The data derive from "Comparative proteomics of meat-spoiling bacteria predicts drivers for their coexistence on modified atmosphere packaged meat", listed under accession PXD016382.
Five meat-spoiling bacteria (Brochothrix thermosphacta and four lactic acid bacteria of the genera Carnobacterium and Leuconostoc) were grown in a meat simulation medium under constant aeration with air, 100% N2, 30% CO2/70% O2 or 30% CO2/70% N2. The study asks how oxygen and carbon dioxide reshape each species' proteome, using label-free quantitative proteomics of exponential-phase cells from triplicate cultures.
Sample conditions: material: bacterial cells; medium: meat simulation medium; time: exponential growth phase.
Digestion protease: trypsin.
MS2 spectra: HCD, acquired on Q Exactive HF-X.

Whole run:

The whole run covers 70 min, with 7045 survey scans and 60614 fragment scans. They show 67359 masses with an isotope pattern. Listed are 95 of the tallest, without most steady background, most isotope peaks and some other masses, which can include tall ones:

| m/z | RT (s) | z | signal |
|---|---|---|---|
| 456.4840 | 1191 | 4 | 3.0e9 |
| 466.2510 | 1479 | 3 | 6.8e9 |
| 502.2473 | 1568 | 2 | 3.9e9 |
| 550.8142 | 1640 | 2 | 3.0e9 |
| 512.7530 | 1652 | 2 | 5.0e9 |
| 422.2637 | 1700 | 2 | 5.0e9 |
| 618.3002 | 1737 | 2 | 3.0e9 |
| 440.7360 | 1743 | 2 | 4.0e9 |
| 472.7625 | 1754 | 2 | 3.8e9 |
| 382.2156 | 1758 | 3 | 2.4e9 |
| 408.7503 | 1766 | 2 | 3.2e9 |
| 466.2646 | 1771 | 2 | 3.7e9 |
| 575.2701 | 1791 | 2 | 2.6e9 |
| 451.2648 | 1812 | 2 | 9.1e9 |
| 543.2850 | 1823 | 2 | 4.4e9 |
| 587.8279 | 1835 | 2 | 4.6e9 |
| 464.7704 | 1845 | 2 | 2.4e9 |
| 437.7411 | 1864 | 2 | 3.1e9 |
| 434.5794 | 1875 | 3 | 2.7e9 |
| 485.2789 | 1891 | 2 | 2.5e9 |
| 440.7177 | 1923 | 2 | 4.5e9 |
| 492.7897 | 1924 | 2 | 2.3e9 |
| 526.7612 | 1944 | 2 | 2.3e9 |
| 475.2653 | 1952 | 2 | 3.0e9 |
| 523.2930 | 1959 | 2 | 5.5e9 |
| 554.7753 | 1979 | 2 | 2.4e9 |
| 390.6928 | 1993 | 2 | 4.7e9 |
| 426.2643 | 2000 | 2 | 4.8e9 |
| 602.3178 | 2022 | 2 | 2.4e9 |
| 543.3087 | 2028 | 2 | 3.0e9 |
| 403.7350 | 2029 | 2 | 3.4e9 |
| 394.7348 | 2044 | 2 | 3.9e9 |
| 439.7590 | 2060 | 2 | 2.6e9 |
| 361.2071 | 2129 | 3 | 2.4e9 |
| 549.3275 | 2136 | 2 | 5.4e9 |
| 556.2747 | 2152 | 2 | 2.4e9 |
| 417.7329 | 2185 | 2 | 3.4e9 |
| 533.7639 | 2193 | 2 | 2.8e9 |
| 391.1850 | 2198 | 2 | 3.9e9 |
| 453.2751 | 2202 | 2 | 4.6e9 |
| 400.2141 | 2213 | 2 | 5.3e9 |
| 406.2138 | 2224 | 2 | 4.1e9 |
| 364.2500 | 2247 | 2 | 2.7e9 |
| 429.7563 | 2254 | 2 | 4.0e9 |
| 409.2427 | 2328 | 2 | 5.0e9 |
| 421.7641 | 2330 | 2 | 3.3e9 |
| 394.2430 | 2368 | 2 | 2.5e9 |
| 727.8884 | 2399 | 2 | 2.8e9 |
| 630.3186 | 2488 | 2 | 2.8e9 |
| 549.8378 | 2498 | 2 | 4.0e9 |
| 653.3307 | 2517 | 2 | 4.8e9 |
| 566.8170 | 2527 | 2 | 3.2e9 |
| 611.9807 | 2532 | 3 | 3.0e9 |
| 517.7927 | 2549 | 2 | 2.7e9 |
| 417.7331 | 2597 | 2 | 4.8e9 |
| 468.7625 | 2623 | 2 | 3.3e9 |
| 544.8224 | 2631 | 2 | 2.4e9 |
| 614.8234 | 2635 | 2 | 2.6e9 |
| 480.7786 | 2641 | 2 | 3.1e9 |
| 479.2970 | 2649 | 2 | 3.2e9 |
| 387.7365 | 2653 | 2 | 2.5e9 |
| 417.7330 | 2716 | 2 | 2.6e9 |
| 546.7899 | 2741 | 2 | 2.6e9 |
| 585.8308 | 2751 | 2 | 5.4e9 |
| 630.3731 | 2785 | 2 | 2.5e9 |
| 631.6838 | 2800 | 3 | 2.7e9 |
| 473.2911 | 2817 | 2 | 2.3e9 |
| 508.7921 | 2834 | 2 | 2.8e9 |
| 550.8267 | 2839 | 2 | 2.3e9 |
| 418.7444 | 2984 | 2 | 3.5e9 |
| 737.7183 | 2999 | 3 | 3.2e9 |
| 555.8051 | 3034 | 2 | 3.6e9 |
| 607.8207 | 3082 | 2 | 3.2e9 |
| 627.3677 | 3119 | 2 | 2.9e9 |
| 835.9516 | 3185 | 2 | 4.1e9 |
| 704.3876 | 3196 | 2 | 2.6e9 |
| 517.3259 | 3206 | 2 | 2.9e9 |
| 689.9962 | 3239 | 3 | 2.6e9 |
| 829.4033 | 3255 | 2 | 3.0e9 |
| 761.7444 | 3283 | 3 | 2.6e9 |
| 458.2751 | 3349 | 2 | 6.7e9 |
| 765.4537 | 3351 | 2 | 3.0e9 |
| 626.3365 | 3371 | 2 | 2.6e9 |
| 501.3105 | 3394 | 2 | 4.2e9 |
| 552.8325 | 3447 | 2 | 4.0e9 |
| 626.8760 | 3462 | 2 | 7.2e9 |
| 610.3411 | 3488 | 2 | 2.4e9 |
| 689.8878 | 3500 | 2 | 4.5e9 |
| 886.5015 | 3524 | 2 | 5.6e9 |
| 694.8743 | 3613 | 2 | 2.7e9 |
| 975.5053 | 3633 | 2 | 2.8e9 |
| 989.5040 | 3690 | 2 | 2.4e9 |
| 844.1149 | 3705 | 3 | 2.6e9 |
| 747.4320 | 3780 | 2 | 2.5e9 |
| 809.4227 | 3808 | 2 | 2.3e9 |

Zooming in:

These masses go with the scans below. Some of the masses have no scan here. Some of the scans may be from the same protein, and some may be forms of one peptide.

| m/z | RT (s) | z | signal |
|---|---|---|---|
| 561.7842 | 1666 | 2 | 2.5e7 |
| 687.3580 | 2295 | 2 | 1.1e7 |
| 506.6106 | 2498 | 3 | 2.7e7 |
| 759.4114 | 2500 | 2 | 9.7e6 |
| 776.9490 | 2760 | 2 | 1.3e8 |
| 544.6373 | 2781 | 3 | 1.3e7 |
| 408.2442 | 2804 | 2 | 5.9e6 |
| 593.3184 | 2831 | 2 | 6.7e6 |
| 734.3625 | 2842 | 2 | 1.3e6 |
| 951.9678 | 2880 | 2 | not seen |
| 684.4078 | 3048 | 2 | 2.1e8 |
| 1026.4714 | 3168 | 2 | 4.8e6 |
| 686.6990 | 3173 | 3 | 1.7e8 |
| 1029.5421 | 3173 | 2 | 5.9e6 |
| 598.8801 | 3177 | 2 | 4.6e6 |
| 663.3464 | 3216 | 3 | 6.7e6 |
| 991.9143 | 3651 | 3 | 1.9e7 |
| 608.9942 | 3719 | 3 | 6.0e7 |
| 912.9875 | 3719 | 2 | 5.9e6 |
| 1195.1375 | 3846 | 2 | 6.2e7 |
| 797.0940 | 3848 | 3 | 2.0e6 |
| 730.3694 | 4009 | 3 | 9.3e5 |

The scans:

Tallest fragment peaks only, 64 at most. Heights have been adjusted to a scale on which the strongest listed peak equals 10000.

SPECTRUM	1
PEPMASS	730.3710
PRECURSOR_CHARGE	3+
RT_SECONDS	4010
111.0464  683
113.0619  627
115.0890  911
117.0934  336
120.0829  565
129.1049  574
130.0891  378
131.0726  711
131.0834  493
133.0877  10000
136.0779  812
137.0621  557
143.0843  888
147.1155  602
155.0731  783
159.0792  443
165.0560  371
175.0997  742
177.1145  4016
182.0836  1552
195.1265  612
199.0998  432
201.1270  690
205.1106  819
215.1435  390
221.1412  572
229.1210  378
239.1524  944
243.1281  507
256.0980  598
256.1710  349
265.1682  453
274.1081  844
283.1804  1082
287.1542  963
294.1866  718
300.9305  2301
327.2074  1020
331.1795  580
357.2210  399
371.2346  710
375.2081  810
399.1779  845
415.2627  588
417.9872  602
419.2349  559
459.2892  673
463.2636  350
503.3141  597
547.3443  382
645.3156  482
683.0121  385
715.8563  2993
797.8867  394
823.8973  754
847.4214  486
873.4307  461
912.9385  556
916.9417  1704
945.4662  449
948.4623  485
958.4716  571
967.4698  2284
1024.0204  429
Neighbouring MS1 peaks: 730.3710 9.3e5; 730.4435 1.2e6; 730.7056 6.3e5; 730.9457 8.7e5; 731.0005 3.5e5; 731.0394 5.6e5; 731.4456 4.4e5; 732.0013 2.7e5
Marked peaks: no assignments
Leading candidate: no confident match

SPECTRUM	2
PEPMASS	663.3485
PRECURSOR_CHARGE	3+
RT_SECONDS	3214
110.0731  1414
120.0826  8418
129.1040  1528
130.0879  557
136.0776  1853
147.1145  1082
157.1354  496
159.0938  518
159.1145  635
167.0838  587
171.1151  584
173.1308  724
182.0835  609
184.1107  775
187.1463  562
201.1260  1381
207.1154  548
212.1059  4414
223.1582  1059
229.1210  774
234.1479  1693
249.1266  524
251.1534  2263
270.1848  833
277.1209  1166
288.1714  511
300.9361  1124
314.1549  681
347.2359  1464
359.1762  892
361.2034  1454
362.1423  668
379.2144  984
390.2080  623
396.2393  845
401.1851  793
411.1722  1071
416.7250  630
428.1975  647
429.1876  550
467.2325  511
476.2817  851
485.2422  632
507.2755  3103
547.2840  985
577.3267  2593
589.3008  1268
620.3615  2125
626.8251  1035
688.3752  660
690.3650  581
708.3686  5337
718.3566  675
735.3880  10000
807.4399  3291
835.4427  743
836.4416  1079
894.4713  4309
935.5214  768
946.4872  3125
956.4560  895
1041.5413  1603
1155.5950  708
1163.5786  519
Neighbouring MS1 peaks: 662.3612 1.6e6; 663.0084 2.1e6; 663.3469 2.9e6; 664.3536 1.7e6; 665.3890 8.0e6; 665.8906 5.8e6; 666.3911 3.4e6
Marked peaks: 147.11 is y1 | 234.15 is y2 | 347.24 is y3 | 476.28 is y4 | 577.33 is y5 | 708.37 is y6 | 807.44 is y7 | 894.47 is y8 | 1041.54 is y9 | 1155.60 is y10 | 626.83 is y11++ | 251.15 is b2 | 379.21 is b3 | 507.28 is b4 | 620.36 is b5 | 735.39 is b6 | 416.73 is b7++ | 946.49 is b8 | 547.28 is b9++ | 129.10 is y1-H2O | 130.09 is y1-NH3 | 690.37 is y6-H2O | 361.20 is b3-H2O | 718.36 is b6-NH3 | 223.16 is a2 | 173.13 is LS-CO internal | 184.11 is PN-CO internal | 201.13 is LS internal | 212.11 is PN internal | 229.12 is LD internal | 359.18 is PNF internal | 362.14 is MTE internal | 485.24 is QQLD internal | 110.07 is immonium H | 120.08 is immonium F
Leading candidate: HLQQLDPNFSVMTELSK as its M+1 isotope, 0.99
Protein: Phenazine biosynthesis protein PhzF like (C122C_0666, A0A9Q3SZL6)

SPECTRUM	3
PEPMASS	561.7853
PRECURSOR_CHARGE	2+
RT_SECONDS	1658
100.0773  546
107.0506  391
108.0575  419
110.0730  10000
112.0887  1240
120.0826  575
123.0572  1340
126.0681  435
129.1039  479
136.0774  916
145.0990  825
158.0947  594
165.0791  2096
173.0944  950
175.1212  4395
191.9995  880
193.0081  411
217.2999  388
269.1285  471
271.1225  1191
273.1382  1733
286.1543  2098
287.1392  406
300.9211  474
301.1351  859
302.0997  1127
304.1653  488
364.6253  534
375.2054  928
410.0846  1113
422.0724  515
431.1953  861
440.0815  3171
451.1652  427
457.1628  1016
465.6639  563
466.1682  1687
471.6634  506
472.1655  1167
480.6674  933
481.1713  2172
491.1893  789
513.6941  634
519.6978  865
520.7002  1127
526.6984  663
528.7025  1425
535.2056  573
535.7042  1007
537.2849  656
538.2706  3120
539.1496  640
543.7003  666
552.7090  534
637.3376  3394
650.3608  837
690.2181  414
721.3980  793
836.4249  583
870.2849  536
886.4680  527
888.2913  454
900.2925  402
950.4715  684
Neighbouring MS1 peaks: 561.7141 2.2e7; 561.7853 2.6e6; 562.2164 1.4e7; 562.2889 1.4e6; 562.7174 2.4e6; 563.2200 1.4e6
Marked peaks: 650.36 is y6 | 721.40 is y7 | 836.42 is y8 | 950.47 is y9 | 173.09 is b2 | 287.14 is b3 | 129.10 is y1-H2O | 886.47 is y9-CH4SO | 269.13 is b3-H2O | 145.10 is a2
Leading candidate: ATNDALM[Oxidation]ATAK, 0.90
Protein: SPFH domain-containing protein (C122C_1255, A0A9Q3T0J1)

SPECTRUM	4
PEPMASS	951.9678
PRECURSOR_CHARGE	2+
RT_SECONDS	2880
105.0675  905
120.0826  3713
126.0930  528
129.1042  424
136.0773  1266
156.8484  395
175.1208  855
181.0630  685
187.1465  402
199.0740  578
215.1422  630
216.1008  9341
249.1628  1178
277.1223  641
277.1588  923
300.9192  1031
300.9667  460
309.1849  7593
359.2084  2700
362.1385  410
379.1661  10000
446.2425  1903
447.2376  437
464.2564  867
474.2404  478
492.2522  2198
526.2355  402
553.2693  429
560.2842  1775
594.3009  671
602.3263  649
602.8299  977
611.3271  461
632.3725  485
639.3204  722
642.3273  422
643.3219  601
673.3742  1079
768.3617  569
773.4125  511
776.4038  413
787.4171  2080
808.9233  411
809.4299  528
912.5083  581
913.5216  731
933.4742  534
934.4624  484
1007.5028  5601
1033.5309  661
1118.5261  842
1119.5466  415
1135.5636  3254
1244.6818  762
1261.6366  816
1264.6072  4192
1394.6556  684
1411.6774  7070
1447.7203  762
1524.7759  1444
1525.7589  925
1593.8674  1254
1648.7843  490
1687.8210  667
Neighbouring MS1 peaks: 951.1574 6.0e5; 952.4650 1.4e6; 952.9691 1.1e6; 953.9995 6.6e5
Marked peaks: 175.12 is y1 | 359.21 is y3 | 446.24 is y4 | 560.28 is y5 | 673.37 is y6 | 787.42 is y7 | 1007.50 is y9 | 1135.56 is y10 | 1264.61 is y11 | 1411.68 is y12 | 1524.78 is y13 | 1687.82 is y14 | 216.10 is b2 | 379.17 is b3 | 492.25 is b4 | 639.32 is b5 | 768.36 is b6 | 1118.53 is y10-NH3 | 1394.66 is y12-NH3 | 199.07 is b2-NH3 | 362.14 is b3-NH3 | 474.24 is b4-H2O | 464.26 is a4 | 611.33 is a5 | 249.16 is YI-CO internal | 277.12 is FE internal | 277.16 is YI internal | 553.27 is YIFE internal | 120.08 is immonium F | 136.08 is immonium Y
Leading candidate: SQYIFEQGYNLNSPSR, 0.99
Protein: Phenazine biosynthesis protein PhzF like (C122C_0666, A0A9Q3SZL6)

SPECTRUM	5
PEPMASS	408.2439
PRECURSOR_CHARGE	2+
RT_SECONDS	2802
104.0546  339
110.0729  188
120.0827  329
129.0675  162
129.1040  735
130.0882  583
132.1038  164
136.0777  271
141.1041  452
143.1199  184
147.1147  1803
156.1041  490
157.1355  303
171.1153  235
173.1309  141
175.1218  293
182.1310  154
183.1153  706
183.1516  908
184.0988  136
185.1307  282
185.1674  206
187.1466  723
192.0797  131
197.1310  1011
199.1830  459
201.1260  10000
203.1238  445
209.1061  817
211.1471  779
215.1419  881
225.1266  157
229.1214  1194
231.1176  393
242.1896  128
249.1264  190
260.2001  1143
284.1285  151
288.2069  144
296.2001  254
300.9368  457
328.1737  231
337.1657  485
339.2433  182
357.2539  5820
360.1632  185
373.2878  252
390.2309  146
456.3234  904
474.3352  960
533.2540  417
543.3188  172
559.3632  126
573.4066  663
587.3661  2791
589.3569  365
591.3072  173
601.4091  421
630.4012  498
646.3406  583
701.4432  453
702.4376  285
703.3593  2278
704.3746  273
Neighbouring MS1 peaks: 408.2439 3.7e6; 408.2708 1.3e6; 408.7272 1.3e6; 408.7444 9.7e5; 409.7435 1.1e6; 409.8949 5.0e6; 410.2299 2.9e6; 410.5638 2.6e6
Marked peaks: 147.11 is y1 | 260.20 is y2 | 357.25 is y3 | 456.32 is y4 | 587.37 is y5 | 229.12 is b2 | 360.16 is b3 | 129.10 is y1-H2O | 130.09 is y1-NH3 | 242.19 is y2-H2O | 339.24 is y3-H2O | 201.13 is a2 | 183.15 is PI-CO internal | 197.13 is VP internal | 203.12 is MV-CO internal | 211.15 is PI internal | 231.12 is MV internal | 328.17 is MVP internal | 104.05 is immonium M
Leading candidate: DIMVPIK, 0.95
Protein: Phenazine biosynthesis protein PhzF like (C122C_0666, A0A9Q3SZL6)

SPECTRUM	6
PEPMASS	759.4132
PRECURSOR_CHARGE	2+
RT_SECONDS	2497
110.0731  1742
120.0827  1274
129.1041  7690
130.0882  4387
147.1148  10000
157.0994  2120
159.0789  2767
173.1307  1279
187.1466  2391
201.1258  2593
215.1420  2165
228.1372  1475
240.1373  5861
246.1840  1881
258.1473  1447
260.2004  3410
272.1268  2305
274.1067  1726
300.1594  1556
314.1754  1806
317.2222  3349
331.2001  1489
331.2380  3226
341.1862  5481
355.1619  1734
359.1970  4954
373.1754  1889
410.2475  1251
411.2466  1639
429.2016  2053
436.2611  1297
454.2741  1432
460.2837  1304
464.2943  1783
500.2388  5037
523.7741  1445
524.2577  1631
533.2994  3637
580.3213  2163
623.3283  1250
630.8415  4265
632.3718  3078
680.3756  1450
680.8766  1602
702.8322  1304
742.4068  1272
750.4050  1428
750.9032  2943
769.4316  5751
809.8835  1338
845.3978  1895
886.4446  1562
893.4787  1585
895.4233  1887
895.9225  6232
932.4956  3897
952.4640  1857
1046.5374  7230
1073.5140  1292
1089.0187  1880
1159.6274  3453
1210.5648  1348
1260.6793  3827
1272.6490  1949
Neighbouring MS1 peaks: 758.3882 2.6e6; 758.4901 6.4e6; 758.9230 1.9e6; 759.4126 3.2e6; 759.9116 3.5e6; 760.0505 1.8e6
Marked peaks: 147.11 is y1 | 246.18 is y2 | 317.22 is y3 | 533.30 is y5 | 632.37 is y6 | 769.43 is y7 | 932.50 is y8 | 1046.54 is y9 | 523.77 is y9++ | 1159.63 is y10 | 580.32 is y10++ | 1260.68 is y11 | 630.84 is y11++ | 680.38 is y12++ | 159.08 is b2 | 258.15 is b3 | 359.20 is b4 | 886.44 is b8 | 1272.65 is b12 | 129.10 is y1-H2O | 130.09 is y1-NH3 | 240.14 is b3-H2O | 341.19 is b4-H2O | 454.27 is b5-H2O | 331.20 is a4 | 750.41 is p-H2O++ | 750.90 is p-NH3++ | 173.13 is VT-CO internal | 187.15 is TL-CO internal | 201.13 is VT internal | 215.14 is TL internal | 228.14 is LN internal | 110.07 is immonium H | 680.88 is y12++ 13C
Leading candidate: ASVTLNYHVTDAVK, 0.99
Protein: SPFH domain-containing protein (C122C_1255, A0A9Q3T0J1)

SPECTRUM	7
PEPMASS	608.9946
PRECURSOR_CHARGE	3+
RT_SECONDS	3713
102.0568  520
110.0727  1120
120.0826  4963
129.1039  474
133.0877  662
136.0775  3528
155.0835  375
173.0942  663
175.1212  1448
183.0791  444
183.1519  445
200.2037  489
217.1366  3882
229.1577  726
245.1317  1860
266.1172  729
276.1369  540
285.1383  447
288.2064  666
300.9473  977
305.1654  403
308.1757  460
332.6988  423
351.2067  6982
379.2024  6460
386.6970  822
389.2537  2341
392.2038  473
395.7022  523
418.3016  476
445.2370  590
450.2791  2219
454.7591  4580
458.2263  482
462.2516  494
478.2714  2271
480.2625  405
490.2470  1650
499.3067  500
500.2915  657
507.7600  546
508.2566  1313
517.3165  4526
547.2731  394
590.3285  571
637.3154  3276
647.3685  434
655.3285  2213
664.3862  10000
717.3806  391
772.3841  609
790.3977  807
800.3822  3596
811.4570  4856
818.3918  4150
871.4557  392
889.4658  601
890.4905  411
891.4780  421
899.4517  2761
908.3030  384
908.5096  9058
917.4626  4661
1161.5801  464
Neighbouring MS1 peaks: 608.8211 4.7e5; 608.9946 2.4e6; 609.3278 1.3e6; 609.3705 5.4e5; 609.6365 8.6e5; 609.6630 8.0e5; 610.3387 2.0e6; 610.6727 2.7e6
Marked peaks: 175.12 is y1 | 288.21 is y2 | 389.25 is y3 | 517.32 is y4 | 664.39 is y5 | 332.70 is y5++ | 811.46 is y6 | 908.51 is y7 | 454.76 is y7++ | 508.26 is b5 | 655.33 is b6 | 818.39 is b7 | 917.46 is b8 | 507.76 is b9++ | 1161.58 is b10 | 499.31 is y4-H2O | 500.29 is y4-NH3 | 890.49 is y7-H2O | 891.48 is y7-NH3 | 183.08 is b2-H2O | 490.25 is b5-H2O | 637.32 is b6-H2O | 800.38 is b7-H2O | 899.45 is b8-H2O | 102.06 is a1 | 173.09 is a2 | 480.26 is a5 | 790.40 is a7 | 889.47 is a8 | 217.14 is PF-CO internal | 245.13 is PF internal | 276.14 is FQ internal | 285.14 is HF internal | 308.18 is GLH internal | 392.20 is PFF internal | 547.27 is HFYV internal | 110.07 is immonium H | 120.08 is immonium F | 136.08 is immonium Y
Leading candidate: EAGLHFYVPFFQTIR, 0.99
Protein: SPFH domain-containing protein (C122C_1255, A0A9Q3T0J1)

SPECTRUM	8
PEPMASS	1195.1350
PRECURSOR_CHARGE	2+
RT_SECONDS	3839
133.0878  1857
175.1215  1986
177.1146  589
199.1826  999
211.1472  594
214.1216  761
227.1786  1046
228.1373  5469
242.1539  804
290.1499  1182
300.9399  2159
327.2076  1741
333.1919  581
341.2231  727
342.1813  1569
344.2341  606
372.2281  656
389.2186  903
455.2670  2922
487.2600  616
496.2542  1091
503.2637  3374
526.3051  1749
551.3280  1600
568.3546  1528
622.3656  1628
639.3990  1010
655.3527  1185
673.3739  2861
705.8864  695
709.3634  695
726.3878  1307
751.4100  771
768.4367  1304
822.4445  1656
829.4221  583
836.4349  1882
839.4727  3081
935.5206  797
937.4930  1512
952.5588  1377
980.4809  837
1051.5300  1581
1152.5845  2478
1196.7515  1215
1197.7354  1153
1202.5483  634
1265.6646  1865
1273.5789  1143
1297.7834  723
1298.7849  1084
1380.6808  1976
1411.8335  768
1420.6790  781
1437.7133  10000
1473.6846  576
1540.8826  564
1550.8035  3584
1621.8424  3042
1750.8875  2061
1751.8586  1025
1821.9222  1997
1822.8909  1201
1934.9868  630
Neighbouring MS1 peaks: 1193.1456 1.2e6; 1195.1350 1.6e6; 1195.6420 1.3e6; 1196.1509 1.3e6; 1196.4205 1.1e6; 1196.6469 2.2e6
Marked peaks: 175.12 is y1 | 290.15 is y2 | 389.22 is y3 | 503.26 is y4 | 673.37 is y6 | 836.43 is y7 | 937.49 is y8 | 1051.53 is y9 | 1152.58 is y10 | 1265.66 is y11 | 1380.68 is y12 | 1437.71 is y13 | 1550.80 is y14 | 1621.84 is y15 | 1750.89 is y16 | 1821.92 is y17 | 1934.99 is y18 | 228.14 is b2 | 327.21 is b3 | 455.27 is b4 | 568.35 is b5 | 768.44 is b7 | 839.47 is b8 | 952.56 is b9 | 655.35 is y6-H2O | 1420.68 is y13-NH3 | 551.33 is b5-NH3 | 622.37 is b6-NH3 | 751.41 is b7-NH3 | 822.44 is b8-NH3 | 214.12 is NV internal | 242.15 is QL internal | 341.22 is VQL internal | 342.18 is NVQ internal
Leading candidate: INVQLAEAIGDLTNTYGINVDR, 0.98
Protein: SPFH domain-containing protein (C122C_1255, A0A9Q3T0J1)

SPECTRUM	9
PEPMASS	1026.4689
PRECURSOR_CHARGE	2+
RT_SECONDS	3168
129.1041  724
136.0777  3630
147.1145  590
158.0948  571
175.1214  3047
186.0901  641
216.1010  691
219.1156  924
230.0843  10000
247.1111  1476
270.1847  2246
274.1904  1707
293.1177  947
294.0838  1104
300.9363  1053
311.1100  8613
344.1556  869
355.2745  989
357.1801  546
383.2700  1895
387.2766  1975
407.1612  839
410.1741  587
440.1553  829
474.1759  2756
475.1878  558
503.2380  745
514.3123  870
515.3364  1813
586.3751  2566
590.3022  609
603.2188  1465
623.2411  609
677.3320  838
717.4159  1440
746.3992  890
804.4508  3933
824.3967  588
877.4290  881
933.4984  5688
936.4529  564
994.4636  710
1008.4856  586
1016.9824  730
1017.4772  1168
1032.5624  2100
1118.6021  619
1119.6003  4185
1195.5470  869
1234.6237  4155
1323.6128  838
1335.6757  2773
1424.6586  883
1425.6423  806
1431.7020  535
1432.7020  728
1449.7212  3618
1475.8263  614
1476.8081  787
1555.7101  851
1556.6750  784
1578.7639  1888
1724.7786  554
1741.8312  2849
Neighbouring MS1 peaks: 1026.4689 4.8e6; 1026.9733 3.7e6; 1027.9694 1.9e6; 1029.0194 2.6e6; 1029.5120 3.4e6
Marked peaks: 175.12 is y1 | 274.19 is y2 | 387.28 is y3 | 515.34 is y4 | 586.38 is y5 | 717.42 is y6 | 804.45 is y7 | 933.50 is y8 | 1032.56 is y9 | 1119.60 is y10 | 1234.62 is y11 | 1335.68 is y12 | 1449.72 is y13 | 1578.76 is y14 | 1741.83 is y15 | 311.11 is b2 | 474.18 is b3 | 603.22 is b4 | 158.09 is y1-NH3 | 1431.70 is y13-H2O | 1432.70 is y13-NH3 | 247.11 is b2-CH4SO | 410.17 is b3-CH4SO | 994.46 is p-CH4SO++ | 216.10 is NT internal | 293.12 is YE internal | 407.16 is YEN internal | 440.16 is M[Oxidation]YE internal | 136.08 is immonium Y
Leading candidate: YM[Oxidation]YENTDSVESMAQLVR, 0.99
Protein: SPFH domain-containing protein (C122C_1255, A0A9Q3T0J1)

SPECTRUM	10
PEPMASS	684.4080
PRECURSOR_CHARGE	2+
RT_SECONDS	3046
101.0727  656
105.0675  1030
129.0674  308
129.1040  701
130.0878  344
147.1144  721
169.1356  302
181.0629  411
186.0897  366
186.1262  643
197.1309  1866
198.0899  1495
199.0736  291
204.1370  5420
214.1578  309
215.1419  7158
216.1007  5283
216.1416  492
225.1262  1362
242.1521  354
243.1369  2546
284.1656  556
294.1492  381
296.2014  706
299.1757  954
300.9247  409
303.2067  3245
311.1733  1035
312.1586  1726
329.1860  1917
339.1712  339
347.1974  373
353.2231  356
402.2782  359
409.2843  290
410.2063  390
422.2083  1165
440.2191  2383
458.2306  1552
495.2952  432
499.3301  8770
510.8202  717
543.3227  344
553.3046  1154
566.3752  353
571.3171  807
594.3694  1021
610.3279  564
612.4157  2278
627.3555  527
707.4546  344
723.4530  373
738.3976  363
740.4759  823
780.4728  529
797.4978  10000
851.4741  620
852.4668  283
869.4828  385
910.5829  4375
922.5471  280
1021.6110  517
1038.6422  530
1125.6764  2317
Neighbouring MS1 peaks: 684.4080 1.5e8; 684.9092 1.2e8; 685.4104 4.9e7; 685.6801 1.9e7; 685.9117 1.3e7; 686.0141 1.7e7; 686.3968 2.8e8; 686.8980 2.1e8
Marked peaks: 147.11 is y1 | 204.14 is y2 | 303.21 is y3 | 402.28 is y4 | 499.33 is y5 | 612.42 is y6 | 740.48 is y7 | 797.50 is y8 | 910.58 is y9 | 1038.64 is y10 | 1125.68 is y11 | 243.14 is b2 | 458.23 is b4 | 571.32 is b5 | 869.48 is b8 | 129.10 is y1-H2O | 130.09 is y1-NH3 | 186.13 is y2-H2O | 723.45 is y7-NH3 | 780.47 is y8-NH3 | 1021.61 is y10-NH3 | 225.13 is b2-H2O | 312.16 is b3-H2O | 440.22 is b4-H2O | 553.30 is b5-H2O | 610.33 is b6-H2O | 851.47 is b8-H2O | 215.14 is a2 | 543.32 is a5 | 169.14 is PV-CO internal | 186.09 is GQ internal | 197.13 is PV internal | 198.09 is SQ-H2O internal | 214.16 is QL-CO internal | 216.10 is SQ internal | 242.15 is QL internal | 296.20 is PVV internal | 299.18 is QLG internal | 311.17 is ISQ-H2O internal | 329.19 is ISQ internal | 353.22 is PVVG internal | 409.28 is LPVV internal | 101.07 is immonium Q
Leading candidate: EISQLGQLPVVGK, 0.99
Protein: SPFH domain-containing protein (C122C_1255, A0A9Q3T0J1)

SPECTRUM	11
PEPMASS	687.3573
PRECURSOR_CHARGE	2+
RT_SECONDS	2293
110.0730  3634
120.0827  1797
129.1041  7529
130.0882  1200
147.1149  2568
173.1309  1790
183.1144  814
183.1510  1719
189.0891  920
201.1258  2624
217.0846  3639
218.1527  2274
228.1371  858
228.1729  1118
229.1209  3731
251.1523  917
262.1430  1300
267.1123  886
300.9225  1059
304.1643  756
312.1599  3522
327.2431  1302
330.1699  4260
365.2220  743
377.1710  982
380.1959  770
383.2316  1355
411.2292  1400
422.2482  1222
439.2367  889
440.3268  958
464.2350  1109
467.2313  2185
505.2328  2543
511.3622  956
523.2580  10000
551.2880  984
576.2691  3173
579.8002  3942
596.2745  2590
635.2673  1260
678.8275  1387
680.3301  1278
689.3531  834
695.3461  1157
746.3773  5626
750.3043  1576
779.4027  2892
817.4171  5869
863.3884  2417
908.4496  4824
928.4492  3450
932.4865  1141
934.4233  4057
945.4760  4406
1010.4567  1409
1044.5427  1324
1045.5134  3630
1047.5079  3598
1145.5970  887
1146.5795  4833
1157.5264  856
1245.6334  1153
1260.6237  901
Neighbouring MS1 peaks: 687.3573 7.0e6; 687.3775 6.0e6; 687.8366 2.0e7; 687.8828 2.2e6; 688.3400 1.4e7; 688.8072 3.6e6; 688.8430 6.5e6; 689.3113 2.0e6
Marked peaks: 147.11 is y1 | 262.14 is y2 | 377.17 is y3 | 505.23 is y5 | 576.27 is y6 | 689.35 is y7 | 746.38 is y8 | 817.42 is y9 | 945.48 is y10 | 1044.54 is y11 | 1145.60 is y12 | 1260.62 is y13 | 229.12 is b2 | 330.17 is b3 | 129.10 is y1-H2O | 130.09 is y1-NH3 | 928.45 is y10-NH3 | 464.24 is y10-H2O++ | 312.16 is b3-H2O | 411.23 is b4-H2O | 201.13 is a2
Leading candidate: IDTVQAGLAGADDK, 0.99
Protein: SPFH domain-containing protein (C122C_1255, A0A9Q3T0J1)
Further peaks fit a co-eluting peptide: SEIHEVEEGFAK/2 at m/z 687.84, with 217.08 is b2 | 218.15 is y2 | 365.22 is y3 | 422.25 is y4 | 467.23 is b4 | 551.29 is y5 | 596.27 is b5 | 680.33 is y6 | 695.35 is b6 | 779.40 is y7 | 908.45 is y8 | 1010.46 is b9 | 1045.51 is y9 | 1157.53 is b10

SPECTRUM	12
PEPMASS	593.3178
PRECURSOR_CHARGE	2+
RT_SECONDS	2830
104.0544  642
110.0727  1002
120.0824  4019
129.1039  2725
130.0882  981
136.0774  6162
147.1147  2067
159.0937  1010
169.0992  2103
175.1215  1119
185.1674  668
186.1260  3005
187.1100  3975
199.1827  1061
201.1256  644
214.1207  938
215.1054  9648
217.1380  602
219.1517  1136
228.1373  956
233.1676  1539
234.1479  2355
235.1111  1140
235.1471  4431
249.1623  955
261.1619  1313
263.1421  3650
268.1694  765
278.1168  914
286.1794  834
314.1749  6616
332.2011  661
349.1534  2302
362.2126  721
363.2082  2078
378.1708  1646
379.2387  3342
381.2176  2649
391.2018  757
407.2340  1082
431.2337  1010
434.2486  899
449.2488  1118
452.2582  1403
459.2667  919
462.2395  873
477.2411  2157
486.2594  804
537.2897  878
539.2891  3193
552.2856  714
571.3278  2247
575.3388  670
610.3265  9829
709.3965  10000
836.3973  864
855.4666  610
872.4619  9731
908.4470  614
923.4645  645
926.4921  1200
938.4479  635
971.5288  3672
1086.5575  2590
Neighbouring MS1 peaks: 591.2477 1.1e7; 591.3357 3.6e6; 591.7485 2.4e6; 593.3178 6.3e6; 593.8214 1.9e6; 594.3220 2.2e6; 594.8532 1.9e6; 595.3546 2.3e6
Marked peaks: 147.11 is y1 | 234.15 is y2 | 381.22 is y3 | 452.26 is y4 | 539.29 is y5 | 610.33 is y6 | 709.40 is y7 | 872.46 is y8 | 971.53 is y9 | 1086.56 is y10 | 215.11 is b2 | 314.17 is b3 | 477.24 is b4 | 129.10 is y1-H2O | 130.09 is y1-NH3 | 363.21 is y3-H2O | 434.25 is y4-H2O | 187.11 is a2 | 286.18 is a3 | 235.11 is FS internal | 235.15 is VY-CO internal | 263.14 is VY internal | 362.21 is VYV internal | 378.17 is DVY internal | 120.08 is immonium F | 136.08 is immonium Y
Leading candidate: VDVYVASAFSK, 0.99
Protein: Phenazine biosynthesis protein PhzF like (C122C_0666, A0A9Q3SZL6)

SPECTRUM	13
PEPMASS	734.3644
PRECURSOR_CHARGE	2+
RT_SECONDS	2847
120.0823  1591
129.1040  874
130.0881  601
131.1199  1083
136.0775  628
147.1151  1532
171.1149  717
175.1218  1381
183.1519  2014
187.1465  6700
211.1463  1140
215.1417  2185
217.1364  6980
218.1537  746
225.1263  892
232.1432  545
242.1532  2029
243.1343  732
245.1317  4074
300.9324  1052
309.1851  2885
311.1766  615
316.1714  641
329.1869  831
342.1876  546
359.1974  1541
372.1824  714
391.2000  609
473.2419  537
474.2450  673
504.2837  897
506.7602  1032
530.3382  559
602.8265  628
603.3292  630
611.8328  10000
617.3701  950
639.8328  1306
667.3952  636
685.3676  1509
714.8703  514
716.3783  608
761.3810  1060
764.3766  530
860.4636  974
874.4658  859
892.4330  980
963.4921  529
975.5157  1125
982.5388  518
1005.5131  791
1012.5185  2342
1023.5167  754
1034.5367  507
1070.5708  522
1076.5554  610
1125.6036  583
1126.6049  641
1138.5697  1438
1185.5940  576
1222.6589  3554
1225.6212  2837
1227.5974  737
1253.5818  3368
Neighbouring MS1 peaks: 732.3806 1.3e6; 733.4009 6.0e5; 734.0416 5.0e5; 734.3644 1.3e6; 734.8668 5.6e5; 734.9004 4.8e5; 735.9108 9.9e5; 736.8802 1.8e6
Marked peaks: 175.12 is y1 | 391.20 is y3 | 504.28 is y4 | 617.37 is y5 | 860.46 is y7 | 1023.52 is y8 | 1253.58 is y10 | 215.14 is b2 | 1005.51 is y8-H2O | 187.15 is a2 | 136.08 is immonium Y
Leading candidate: TIDDYNEILTDR, 0.99
Protein: GNAT family N-acetyltransferase (KIJ12_00505, A0A9Q3SVF4)

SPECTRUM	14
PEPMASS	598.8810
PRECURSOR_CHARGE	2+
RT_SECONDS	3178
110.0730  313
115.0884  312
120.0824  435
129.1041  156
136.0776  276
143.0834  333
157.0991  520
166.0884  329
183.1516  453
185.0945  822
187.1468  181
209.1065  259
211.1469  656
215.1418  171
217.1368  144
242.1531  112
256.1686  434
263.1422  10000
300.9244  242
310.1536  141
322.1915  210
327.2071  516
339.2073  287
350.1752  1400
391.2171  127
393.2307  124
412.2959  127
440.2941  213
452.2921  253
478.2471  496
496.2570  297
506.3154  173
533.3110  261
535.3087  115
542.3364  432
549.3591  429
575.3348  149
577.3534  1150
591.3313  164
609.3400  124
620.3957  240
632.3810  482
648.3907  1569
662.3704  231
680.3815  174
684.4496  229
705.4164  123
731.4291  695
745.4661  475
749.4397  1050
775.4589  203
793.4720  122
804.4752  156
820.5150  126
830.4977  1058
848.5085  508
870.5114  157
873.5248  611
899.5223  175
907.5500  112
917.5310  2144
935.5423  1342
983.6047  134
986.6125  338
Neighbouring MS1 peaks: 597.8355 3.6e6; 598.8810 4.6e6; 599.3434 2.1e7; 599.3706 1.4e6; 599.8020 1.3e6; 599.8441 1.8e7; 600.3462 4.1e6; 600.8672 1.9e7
Marked peaks: 533.31 is y5 | 632.38 is y6 | 745.47 is y7 | 873.52 is y8 | 986.61 is y9 | 542.34 is y10++ | 211.15 is b2 | 452.29 is b4 | 183.15 is a2
Leading candidate: LPIQIVSTGLR, 0.90
Protein: Phenazine biosynthesis protein PhzF like (C122C_0666, A0A9Q3SZL6)

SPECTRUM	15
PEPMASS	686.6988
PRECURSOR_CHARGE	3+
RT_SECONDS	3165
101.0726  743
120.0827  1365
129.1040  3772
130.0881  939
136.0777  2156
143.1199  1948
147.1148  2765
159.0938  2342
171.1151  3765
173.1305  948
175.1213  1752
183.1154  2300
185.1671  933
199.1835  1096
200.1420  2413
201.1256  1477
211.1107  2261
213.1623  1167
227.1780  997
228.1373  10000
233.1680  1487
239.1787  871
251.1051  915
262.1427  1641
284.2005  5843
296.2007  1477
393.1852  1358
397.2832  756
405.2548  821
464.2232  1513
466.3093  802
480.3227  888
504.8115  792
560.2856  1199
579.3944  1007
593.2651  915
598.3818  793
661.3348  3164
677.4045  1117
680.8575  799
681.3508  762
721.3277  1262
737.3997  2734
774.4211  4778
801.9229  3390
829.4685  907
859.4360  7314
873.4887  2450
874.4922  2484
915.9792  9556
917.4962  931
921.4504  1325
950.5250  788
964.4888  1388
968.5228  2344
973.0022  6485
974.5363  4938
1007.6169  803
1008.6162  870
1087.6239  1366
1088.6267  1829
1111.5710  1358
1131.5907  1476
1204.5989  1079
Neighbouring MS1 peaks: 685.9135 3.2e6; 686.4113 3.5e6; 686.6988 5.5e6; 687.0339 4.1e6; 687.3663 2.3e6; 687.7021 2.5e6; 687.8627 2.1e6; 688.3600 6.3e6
Marked peaks: 147.11 is y1 | 262.14 is y2 | 393.19 is y3 | 464.22 is y4 | 593.27 is y5 | 721.33 is y6 | 921.45 is y8 | 1204.60 is y11 | 680.86 is y12++ | 737.40 is y13++ | 801.92 is y14++ | 859.44 is y15++ | 915.98 is y16++ | 973.00 is y17++ | 228.14 is b2 | 129.10 is y1-H2O | 130.09 is y1-NH3 | 964.49 is y17-NH3++ | 211.11 is b2-NH3 | 681.35 is b6-NH3 | 200.14 is a2 | 173.13 is SI-CO internal | 183.12 is SI-H2O internal | 201.13 is SI internal | 101.07 is immonium Q
Leading candidate: INIDELRPSVSIQEAMDK, 0.99
Protein: SPFH domain-containing protein (C122C_1255, A0A9Q3T0J1)
Further peaks fit a co-eluting peptide: AVLLTVITQQER/2 at m/z 685.91, with 171.12 is b2 | 175.12 is y1 | 284.20 is b3 | 397.28 is b4 | 560.29 is y4 | 661.33 is y5 | 774.42 is y6 | 873.49 is y7 | 974.54 is y8 | 1087.62 is y9

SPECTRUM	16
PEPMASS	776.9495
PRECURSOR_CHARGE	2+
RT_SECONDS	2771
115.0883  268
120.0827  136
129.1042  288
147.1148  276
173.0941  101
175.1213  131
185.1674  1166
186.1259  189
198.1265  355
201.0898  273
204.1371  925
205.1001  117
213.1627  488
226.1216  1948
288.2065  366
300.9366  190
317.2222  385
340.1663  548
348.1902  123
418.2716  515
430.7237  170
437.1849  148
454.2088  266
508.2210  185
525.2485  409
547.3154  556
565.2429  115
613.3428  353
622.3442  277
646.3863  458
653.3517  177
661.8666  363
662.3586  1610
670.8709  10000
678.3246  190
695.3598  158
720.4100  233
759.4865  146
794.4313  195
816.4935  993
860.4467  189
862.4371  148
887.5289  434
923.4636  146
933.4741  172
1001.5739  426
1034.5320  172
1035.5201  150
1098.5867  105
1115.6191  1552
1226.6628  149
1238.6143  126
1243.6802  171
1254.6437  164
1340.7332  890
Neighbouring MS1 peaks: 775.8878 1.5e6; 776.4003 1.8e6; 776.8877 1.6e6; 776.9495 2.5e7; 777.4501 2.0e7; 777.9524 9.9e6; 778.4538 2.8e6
Marked peaks: 147.11 is y1 | 204.14 is y2 | 317.22 is y3 | 418.27 is y4 | 547.32 is y5 | 646.39 is y6 | 816.49 is y8 | 887.53 is y9 | 1001.57 is y10 | 1115.62 is y11 | 1243.68 is y12 | 622.34 is y12++ | 1340.73 is y13 | 670.87 is y13++ | 720.41 is y14++ | 213.16 is b2 | 794.43 is b8 | 129.10 is y1-H2O | 186.13 is y2-H2O | 1098.59 is y11-NH3 | 1226.66 is y12-NH3 | 613.34 is y12-H2O++ | 661.87 is y13-H2O++ | 662.36 is y13-NH3++ | 185.17 is a2 | 198.13 is PQ-CO internal | 226.12 is PQ internal | 340.17 is PQN internal | 454.21 is PQNN internal | 525.25 is PQNNA internal
Leading candidate: IVPQNNAGLVETLGK, 0.99
Protein: SPFH domain-containing protein (C122C_1255, A0A9Q3T0J1)
Further peaks fit a co-eluting peptide: AELGFTADSVNVSNK/2 at m/z 776.40, with 201.09 is b2 | 348.19 is y3 | 862.44 is y8 | 933.47 is y9 | 1034.53 is y10 | 1238.61 is y12

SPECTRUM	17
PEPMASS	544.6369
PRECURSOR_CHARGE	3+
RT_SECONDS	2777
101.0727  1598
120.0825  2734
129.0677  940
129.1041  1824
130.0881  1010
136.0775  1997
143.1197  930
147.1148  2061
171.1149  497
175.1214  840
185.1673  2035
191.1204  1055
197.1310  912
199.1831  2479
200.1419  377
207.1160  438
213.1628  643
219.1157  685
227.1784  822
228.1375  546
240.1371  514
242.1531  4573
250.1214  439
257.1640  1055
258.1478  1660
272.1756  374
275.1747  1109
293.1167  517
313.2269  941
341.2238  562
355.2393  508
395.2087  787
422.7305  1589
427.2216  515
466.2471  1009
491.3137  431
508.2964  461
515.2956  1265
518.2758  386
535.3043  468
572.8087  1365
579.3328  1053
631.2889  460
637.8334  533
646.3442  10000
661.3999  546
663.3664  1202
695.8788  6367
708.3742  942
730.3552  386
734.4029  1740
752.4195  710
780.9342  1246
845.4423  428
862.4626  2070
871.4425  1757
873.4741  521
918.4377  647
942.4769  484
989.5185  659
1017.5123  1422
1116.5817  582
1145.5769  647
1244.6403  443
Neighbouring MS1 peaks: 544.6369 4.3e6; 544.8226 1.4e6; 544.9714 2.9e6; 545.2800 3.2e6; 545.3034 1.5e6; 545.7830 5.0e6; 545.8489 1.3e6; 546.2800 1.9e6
Marked peaks: 147.11 is y1 | 275.17 is y2 | 661.40 is y6 | 873.47 is y8 | 515.30 is y9++ | 572.81 is y10++ | 646.34 is y11++ | 695.88 is y12++ | 752.42 is y13++ | 780.93 is y14++ | 129.07 is b2 | 242.15 is b3 | 341.22 is b4 | 129.10 is y1-H2O | 130.09 is y1-NH3 | 257.16 is y2-H2O | 258.15 is y2-NH3 | 637.83 is y11-NH3++ | 101.07 is a2 | 313.23 is a4 | 143.12 is GL-CO internal | 171.11 is GL internal | 185.17 is LV-CO internal | 200.14 is VQ-CO internal | 213.16 is LV internal | 228.14 is VQ internal | 518.28 is VFDR internal | 120.08 is immonium F
Leading candidate: AGLVFDRPDLSSVQK, 0.99
Protein: Phenazine biosynthesis protein PhzF like (C122C_0666, A0A9Q3SZL6)
Further peaks fit a co-eluting peptide: FAYEIAGYR/2 at m/z 545.28, with 175.12 is y1 | 219.12 is b2 | 395.21 is y3 | 466.25 is y4 | 579.33 is y5 | 708.37 is y6 | 871.44 is y7 | 942.48 is y8

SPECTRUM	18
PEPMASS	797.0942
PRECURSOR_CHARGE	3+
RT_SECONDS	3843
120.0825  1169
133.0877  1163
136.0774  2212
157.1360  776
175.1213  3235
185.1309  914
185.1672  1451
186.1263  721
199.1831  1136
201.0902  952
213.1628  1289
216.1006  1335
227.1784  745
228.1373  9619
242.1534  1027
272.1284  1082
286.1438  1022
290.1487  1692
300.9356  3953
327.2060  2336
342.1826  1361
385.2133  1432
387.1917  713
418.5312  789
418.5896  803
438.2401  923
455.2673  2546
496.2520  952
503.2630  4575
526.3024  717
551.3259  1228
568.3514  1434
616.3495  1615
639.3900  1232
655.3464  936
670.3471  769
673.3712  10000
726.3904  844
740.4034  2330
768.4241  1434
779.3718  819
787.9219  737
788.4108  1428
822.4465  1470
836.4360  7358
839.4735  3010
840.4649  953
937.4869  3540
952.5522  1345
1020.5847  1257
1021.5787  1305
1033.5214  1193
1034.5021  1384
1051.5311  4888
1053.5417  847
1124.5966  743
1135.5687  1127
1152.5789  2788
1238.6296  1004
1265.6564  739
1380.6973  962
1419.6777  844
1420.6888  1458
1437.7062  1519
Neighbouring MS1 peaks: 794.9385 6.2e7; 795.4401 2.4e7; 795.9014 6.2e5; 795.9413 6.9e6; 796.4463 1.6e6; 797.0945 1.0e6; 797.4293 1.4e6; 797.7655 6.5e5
Same neutral mass as scan 8, at another charge and at about the same time. The peaks in common include that scan's y6, y7, y8, y9, y10, y11, y12 and y13.
Marked peaks: 175.12 is y1 | 290.15 is y2 | 503.26 is y4 | 616.35 is y5 | 673.37 is y6 | 836.44 is y7 | 937.49 is y8 | 1051.53 is y9 | 1152.58 is y10 | 1265.66 is y11 | 1380.70 is y12 | 1437.71 is y13 | 228.14 is b2 | 327.21 is b3 | 455.27 is b4 | 568.35 is b5 | 639.39 is b6 | 839.47 is b8 | 952.55 is b9 | 1124.60 is b11 | 1033.52 is y9-H2O | 1034.50 is y9-NH3 | 1420.69 is y13-NH3 | 438.24 is b4-NH3 | 551.33 is b5-NH3 | 822.45 is b8-NH3 | 157.14 is LA-CO internal | 185.13 is LA internal | 201.09 is AE internal | 216.10 is TN internal | 242.15 is QL internal | 272.13 is AEA internal | 286.14 is IGD internal | 342.18 is NVQ internal | 385.21 is LAEA internal | 387.19 is GDLT internal | 136.08 is immonium Y
Leading candidate: INVQLAEAIGDLTNTYGINVDR, 0.99
Protein: SPFH domain-containing protein (C122C_1255, A0A9Q3T0J1)

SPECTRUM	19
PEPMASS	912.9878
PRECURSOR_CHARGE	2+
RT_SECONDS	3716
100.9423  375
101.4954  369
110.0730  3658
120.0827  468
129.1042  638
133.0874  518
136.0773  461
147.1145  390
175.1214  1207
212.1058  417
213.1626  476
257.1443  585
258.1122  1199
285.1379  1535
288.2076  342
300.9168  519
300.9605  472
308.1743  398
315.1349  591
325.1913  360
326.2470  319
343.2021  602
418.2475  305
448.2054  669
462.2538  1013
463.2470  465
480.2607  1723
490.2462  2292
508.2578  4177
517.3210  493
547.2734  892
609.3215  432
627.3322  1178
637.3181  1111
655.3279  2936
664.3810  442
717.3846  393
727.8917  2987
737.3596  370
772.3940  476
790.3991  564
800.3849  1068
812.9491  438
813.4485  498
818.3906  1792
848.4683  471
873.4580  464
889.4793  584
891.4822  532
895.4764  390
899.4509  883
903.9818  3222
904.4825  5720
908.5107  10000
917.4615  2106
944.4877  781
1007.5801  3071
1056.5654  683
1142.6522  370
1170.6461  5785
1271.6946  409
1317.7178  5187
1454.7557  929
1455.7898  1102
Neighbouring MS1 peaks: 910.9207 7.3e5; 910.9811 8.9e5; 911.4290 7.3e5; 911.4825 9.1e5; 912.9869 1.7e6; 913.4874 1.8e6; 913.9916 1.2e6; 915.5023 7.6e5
The same neutral mass as scan 7, in a different charge state and at about the same time. Recurring here: that scan's b6, b7, b8, y1, y2, y4, y5 and y7.
Marked peaks: 175.12 is y1 | 288.21 is y2 | 517.32 is y4 | 664.38 is y5 | 908.51 is y7 | 1007.58 is y8 | 1170.65 is y9 | 1317.72 is y10 | 727.89 is y11++ | 812.95 is y13++ | 848.47 is y14++ | 258.11 is b3 | 508.26 is b5 | 655.33 is b6 | 818.39 is b7 | 917.46 is b8 | 891.48 is y7-NH3 | 490.25 is b5-H2O | 637.32 is b6-H2O | 800.38 is b7-H2O | 899.45 is b8-H2O | 480.26 is a5 | 627.33 is a6 | 790.40 is a7 | 903.98 is p-H2O++ | 904.48 is p-NH3++ | 257.14 is HF-CO internal | 285.14 is HF internal | 308.17 is GLH internal | 325.19 is QTI-H2O internal | 343.20 is QTI internal | 448.21 is HFY internal | 547.27 is HFYV internal | 110.07 is immonium H | 120.08 is immonium F | 136.08 is immonium Y | 813.45 is y13++ 13C
Leading candidate: EAGLHFYVPFFQTIR, 0.99
Protein: SPFH domain-containing protein (C122C_1255, A0A9Q3T0J1)

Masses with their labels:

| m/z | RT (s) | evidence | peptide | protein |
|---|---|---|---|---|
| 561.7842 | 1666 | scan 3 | ATNDALM[Oxidation]ATAK | SPFH domain-containing protein (A0A9Q3T0J1) |
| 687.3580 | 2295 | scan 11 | IDTVQAGLAGADDK | SPFH domain-containing protein (A0A9Q3T0J1) |
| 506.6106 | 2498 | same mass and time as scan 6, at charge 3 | ASVTLNYHVTDAVK | SPFH domain-containing protein (A0A9Q3T0J1) |
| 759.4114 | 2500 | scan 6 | ASVTLNYHVTDAVK | SPFH domain-containing protein (A0A9Q3T0J1) |
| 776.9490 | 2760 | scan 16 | IVPQNNAGLVETLGK | SPFH domain-containing protein (A0A9Q3T0J1) |
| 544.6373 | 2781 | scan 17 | AGLVFDRPDLSSVQK | Phenazine biosynthesis protein PhzF like (A0A9Q3SZL6) |
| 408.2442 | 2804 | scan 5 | DIMVPIK | Phenazine biosynthesis protein PhzF like (A0A9Q3SZL6) |
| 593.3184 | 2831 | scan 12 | VDVYVASAFSK | Phenazine biosynthesis protein PhzF like (A0A9Q3SZL6) |
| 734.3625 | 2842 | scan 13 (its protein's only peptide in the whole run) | TIDDYNEILTDR | GNAT family N-acetyltransferase (A0A9Q3SVF4) (rests on one peptide) |
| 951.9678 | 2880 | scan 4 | SQYIFEQGYNLNSPSR | Phenazine biosynthesis protein PhzF like (A0A9Q3SZL6) |
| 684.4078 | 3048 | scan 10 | EISQLGQLPVVGK | SPFH domain-containing protein (A0A9Q3T0J1) |
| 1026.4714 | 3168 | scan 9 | YM[Oxidation]YENTDSVESMAQLVR | SPFH domain-containing protein (A0A9Q3T0J1) |
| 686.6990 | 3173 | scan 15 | INIDELRPSVSIQEAMDK | SPFH domain-containing protein (A0A9Q3T0J1) |
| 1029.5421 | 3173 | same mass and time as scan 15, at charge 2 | INIDELRPSVSIQEAMDK | SPFH domain-containing protein (A0A9Q3T0J1) |
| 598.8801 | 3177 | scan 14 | LPIQIVSTGLR | Phenazine biosynthesis protein PhzF like (A0A9Q3SZL6) |
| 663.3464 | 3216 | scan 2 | HLQQLDPNFSVMTELSK as its M+1 isotope | Phenazine biosynthesis protein PhzF like (A0A9Q3SZL6) |
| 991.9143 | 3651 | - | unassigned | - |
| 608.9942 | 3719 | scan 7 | EAGLHFYVPFFQTIR | SPFH domain-containing protein (A0A9Q3T0J1) |
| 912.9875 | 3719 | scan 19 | EAGLHFYVPFFQTIR | SPFH domain-containing protein (A0A9Q3T0J1) |
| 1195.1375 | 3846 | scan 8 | INVQLAEAIGDLTNTYGINVDR | SPFH domain-containing protein (A0A9Q3T0J1) |
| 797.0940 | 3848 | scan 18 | INVQLAEAIGDLTNTYGINVDR | SPFH domain-containing protein (A0A9Q3T0J1) |
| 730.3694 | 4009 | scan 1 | unassigned | - |

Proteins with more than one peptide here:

- Scans 2, 4, 5, 12, 14 and 17: 6 peptides of Phenazine biosynthesis protein PhzF like (C122C_0666, A0A9Q3SZL6). These scans cover residues 2-12, 20-34, 143-160, 164-180 and 237-252 of its 283 residues.
- Scans 3, 6, 7, 8, 9, 10, 11, 15, 16, 18 and 19: 9 peptides of SPFH domain-containing protein (C122C_1255, A0A9Q3T0J1). These scans cover residues 6-20, 26-40, 66-96, 118-157, 185-195, 212-225 and 252-264 of its 271 residues.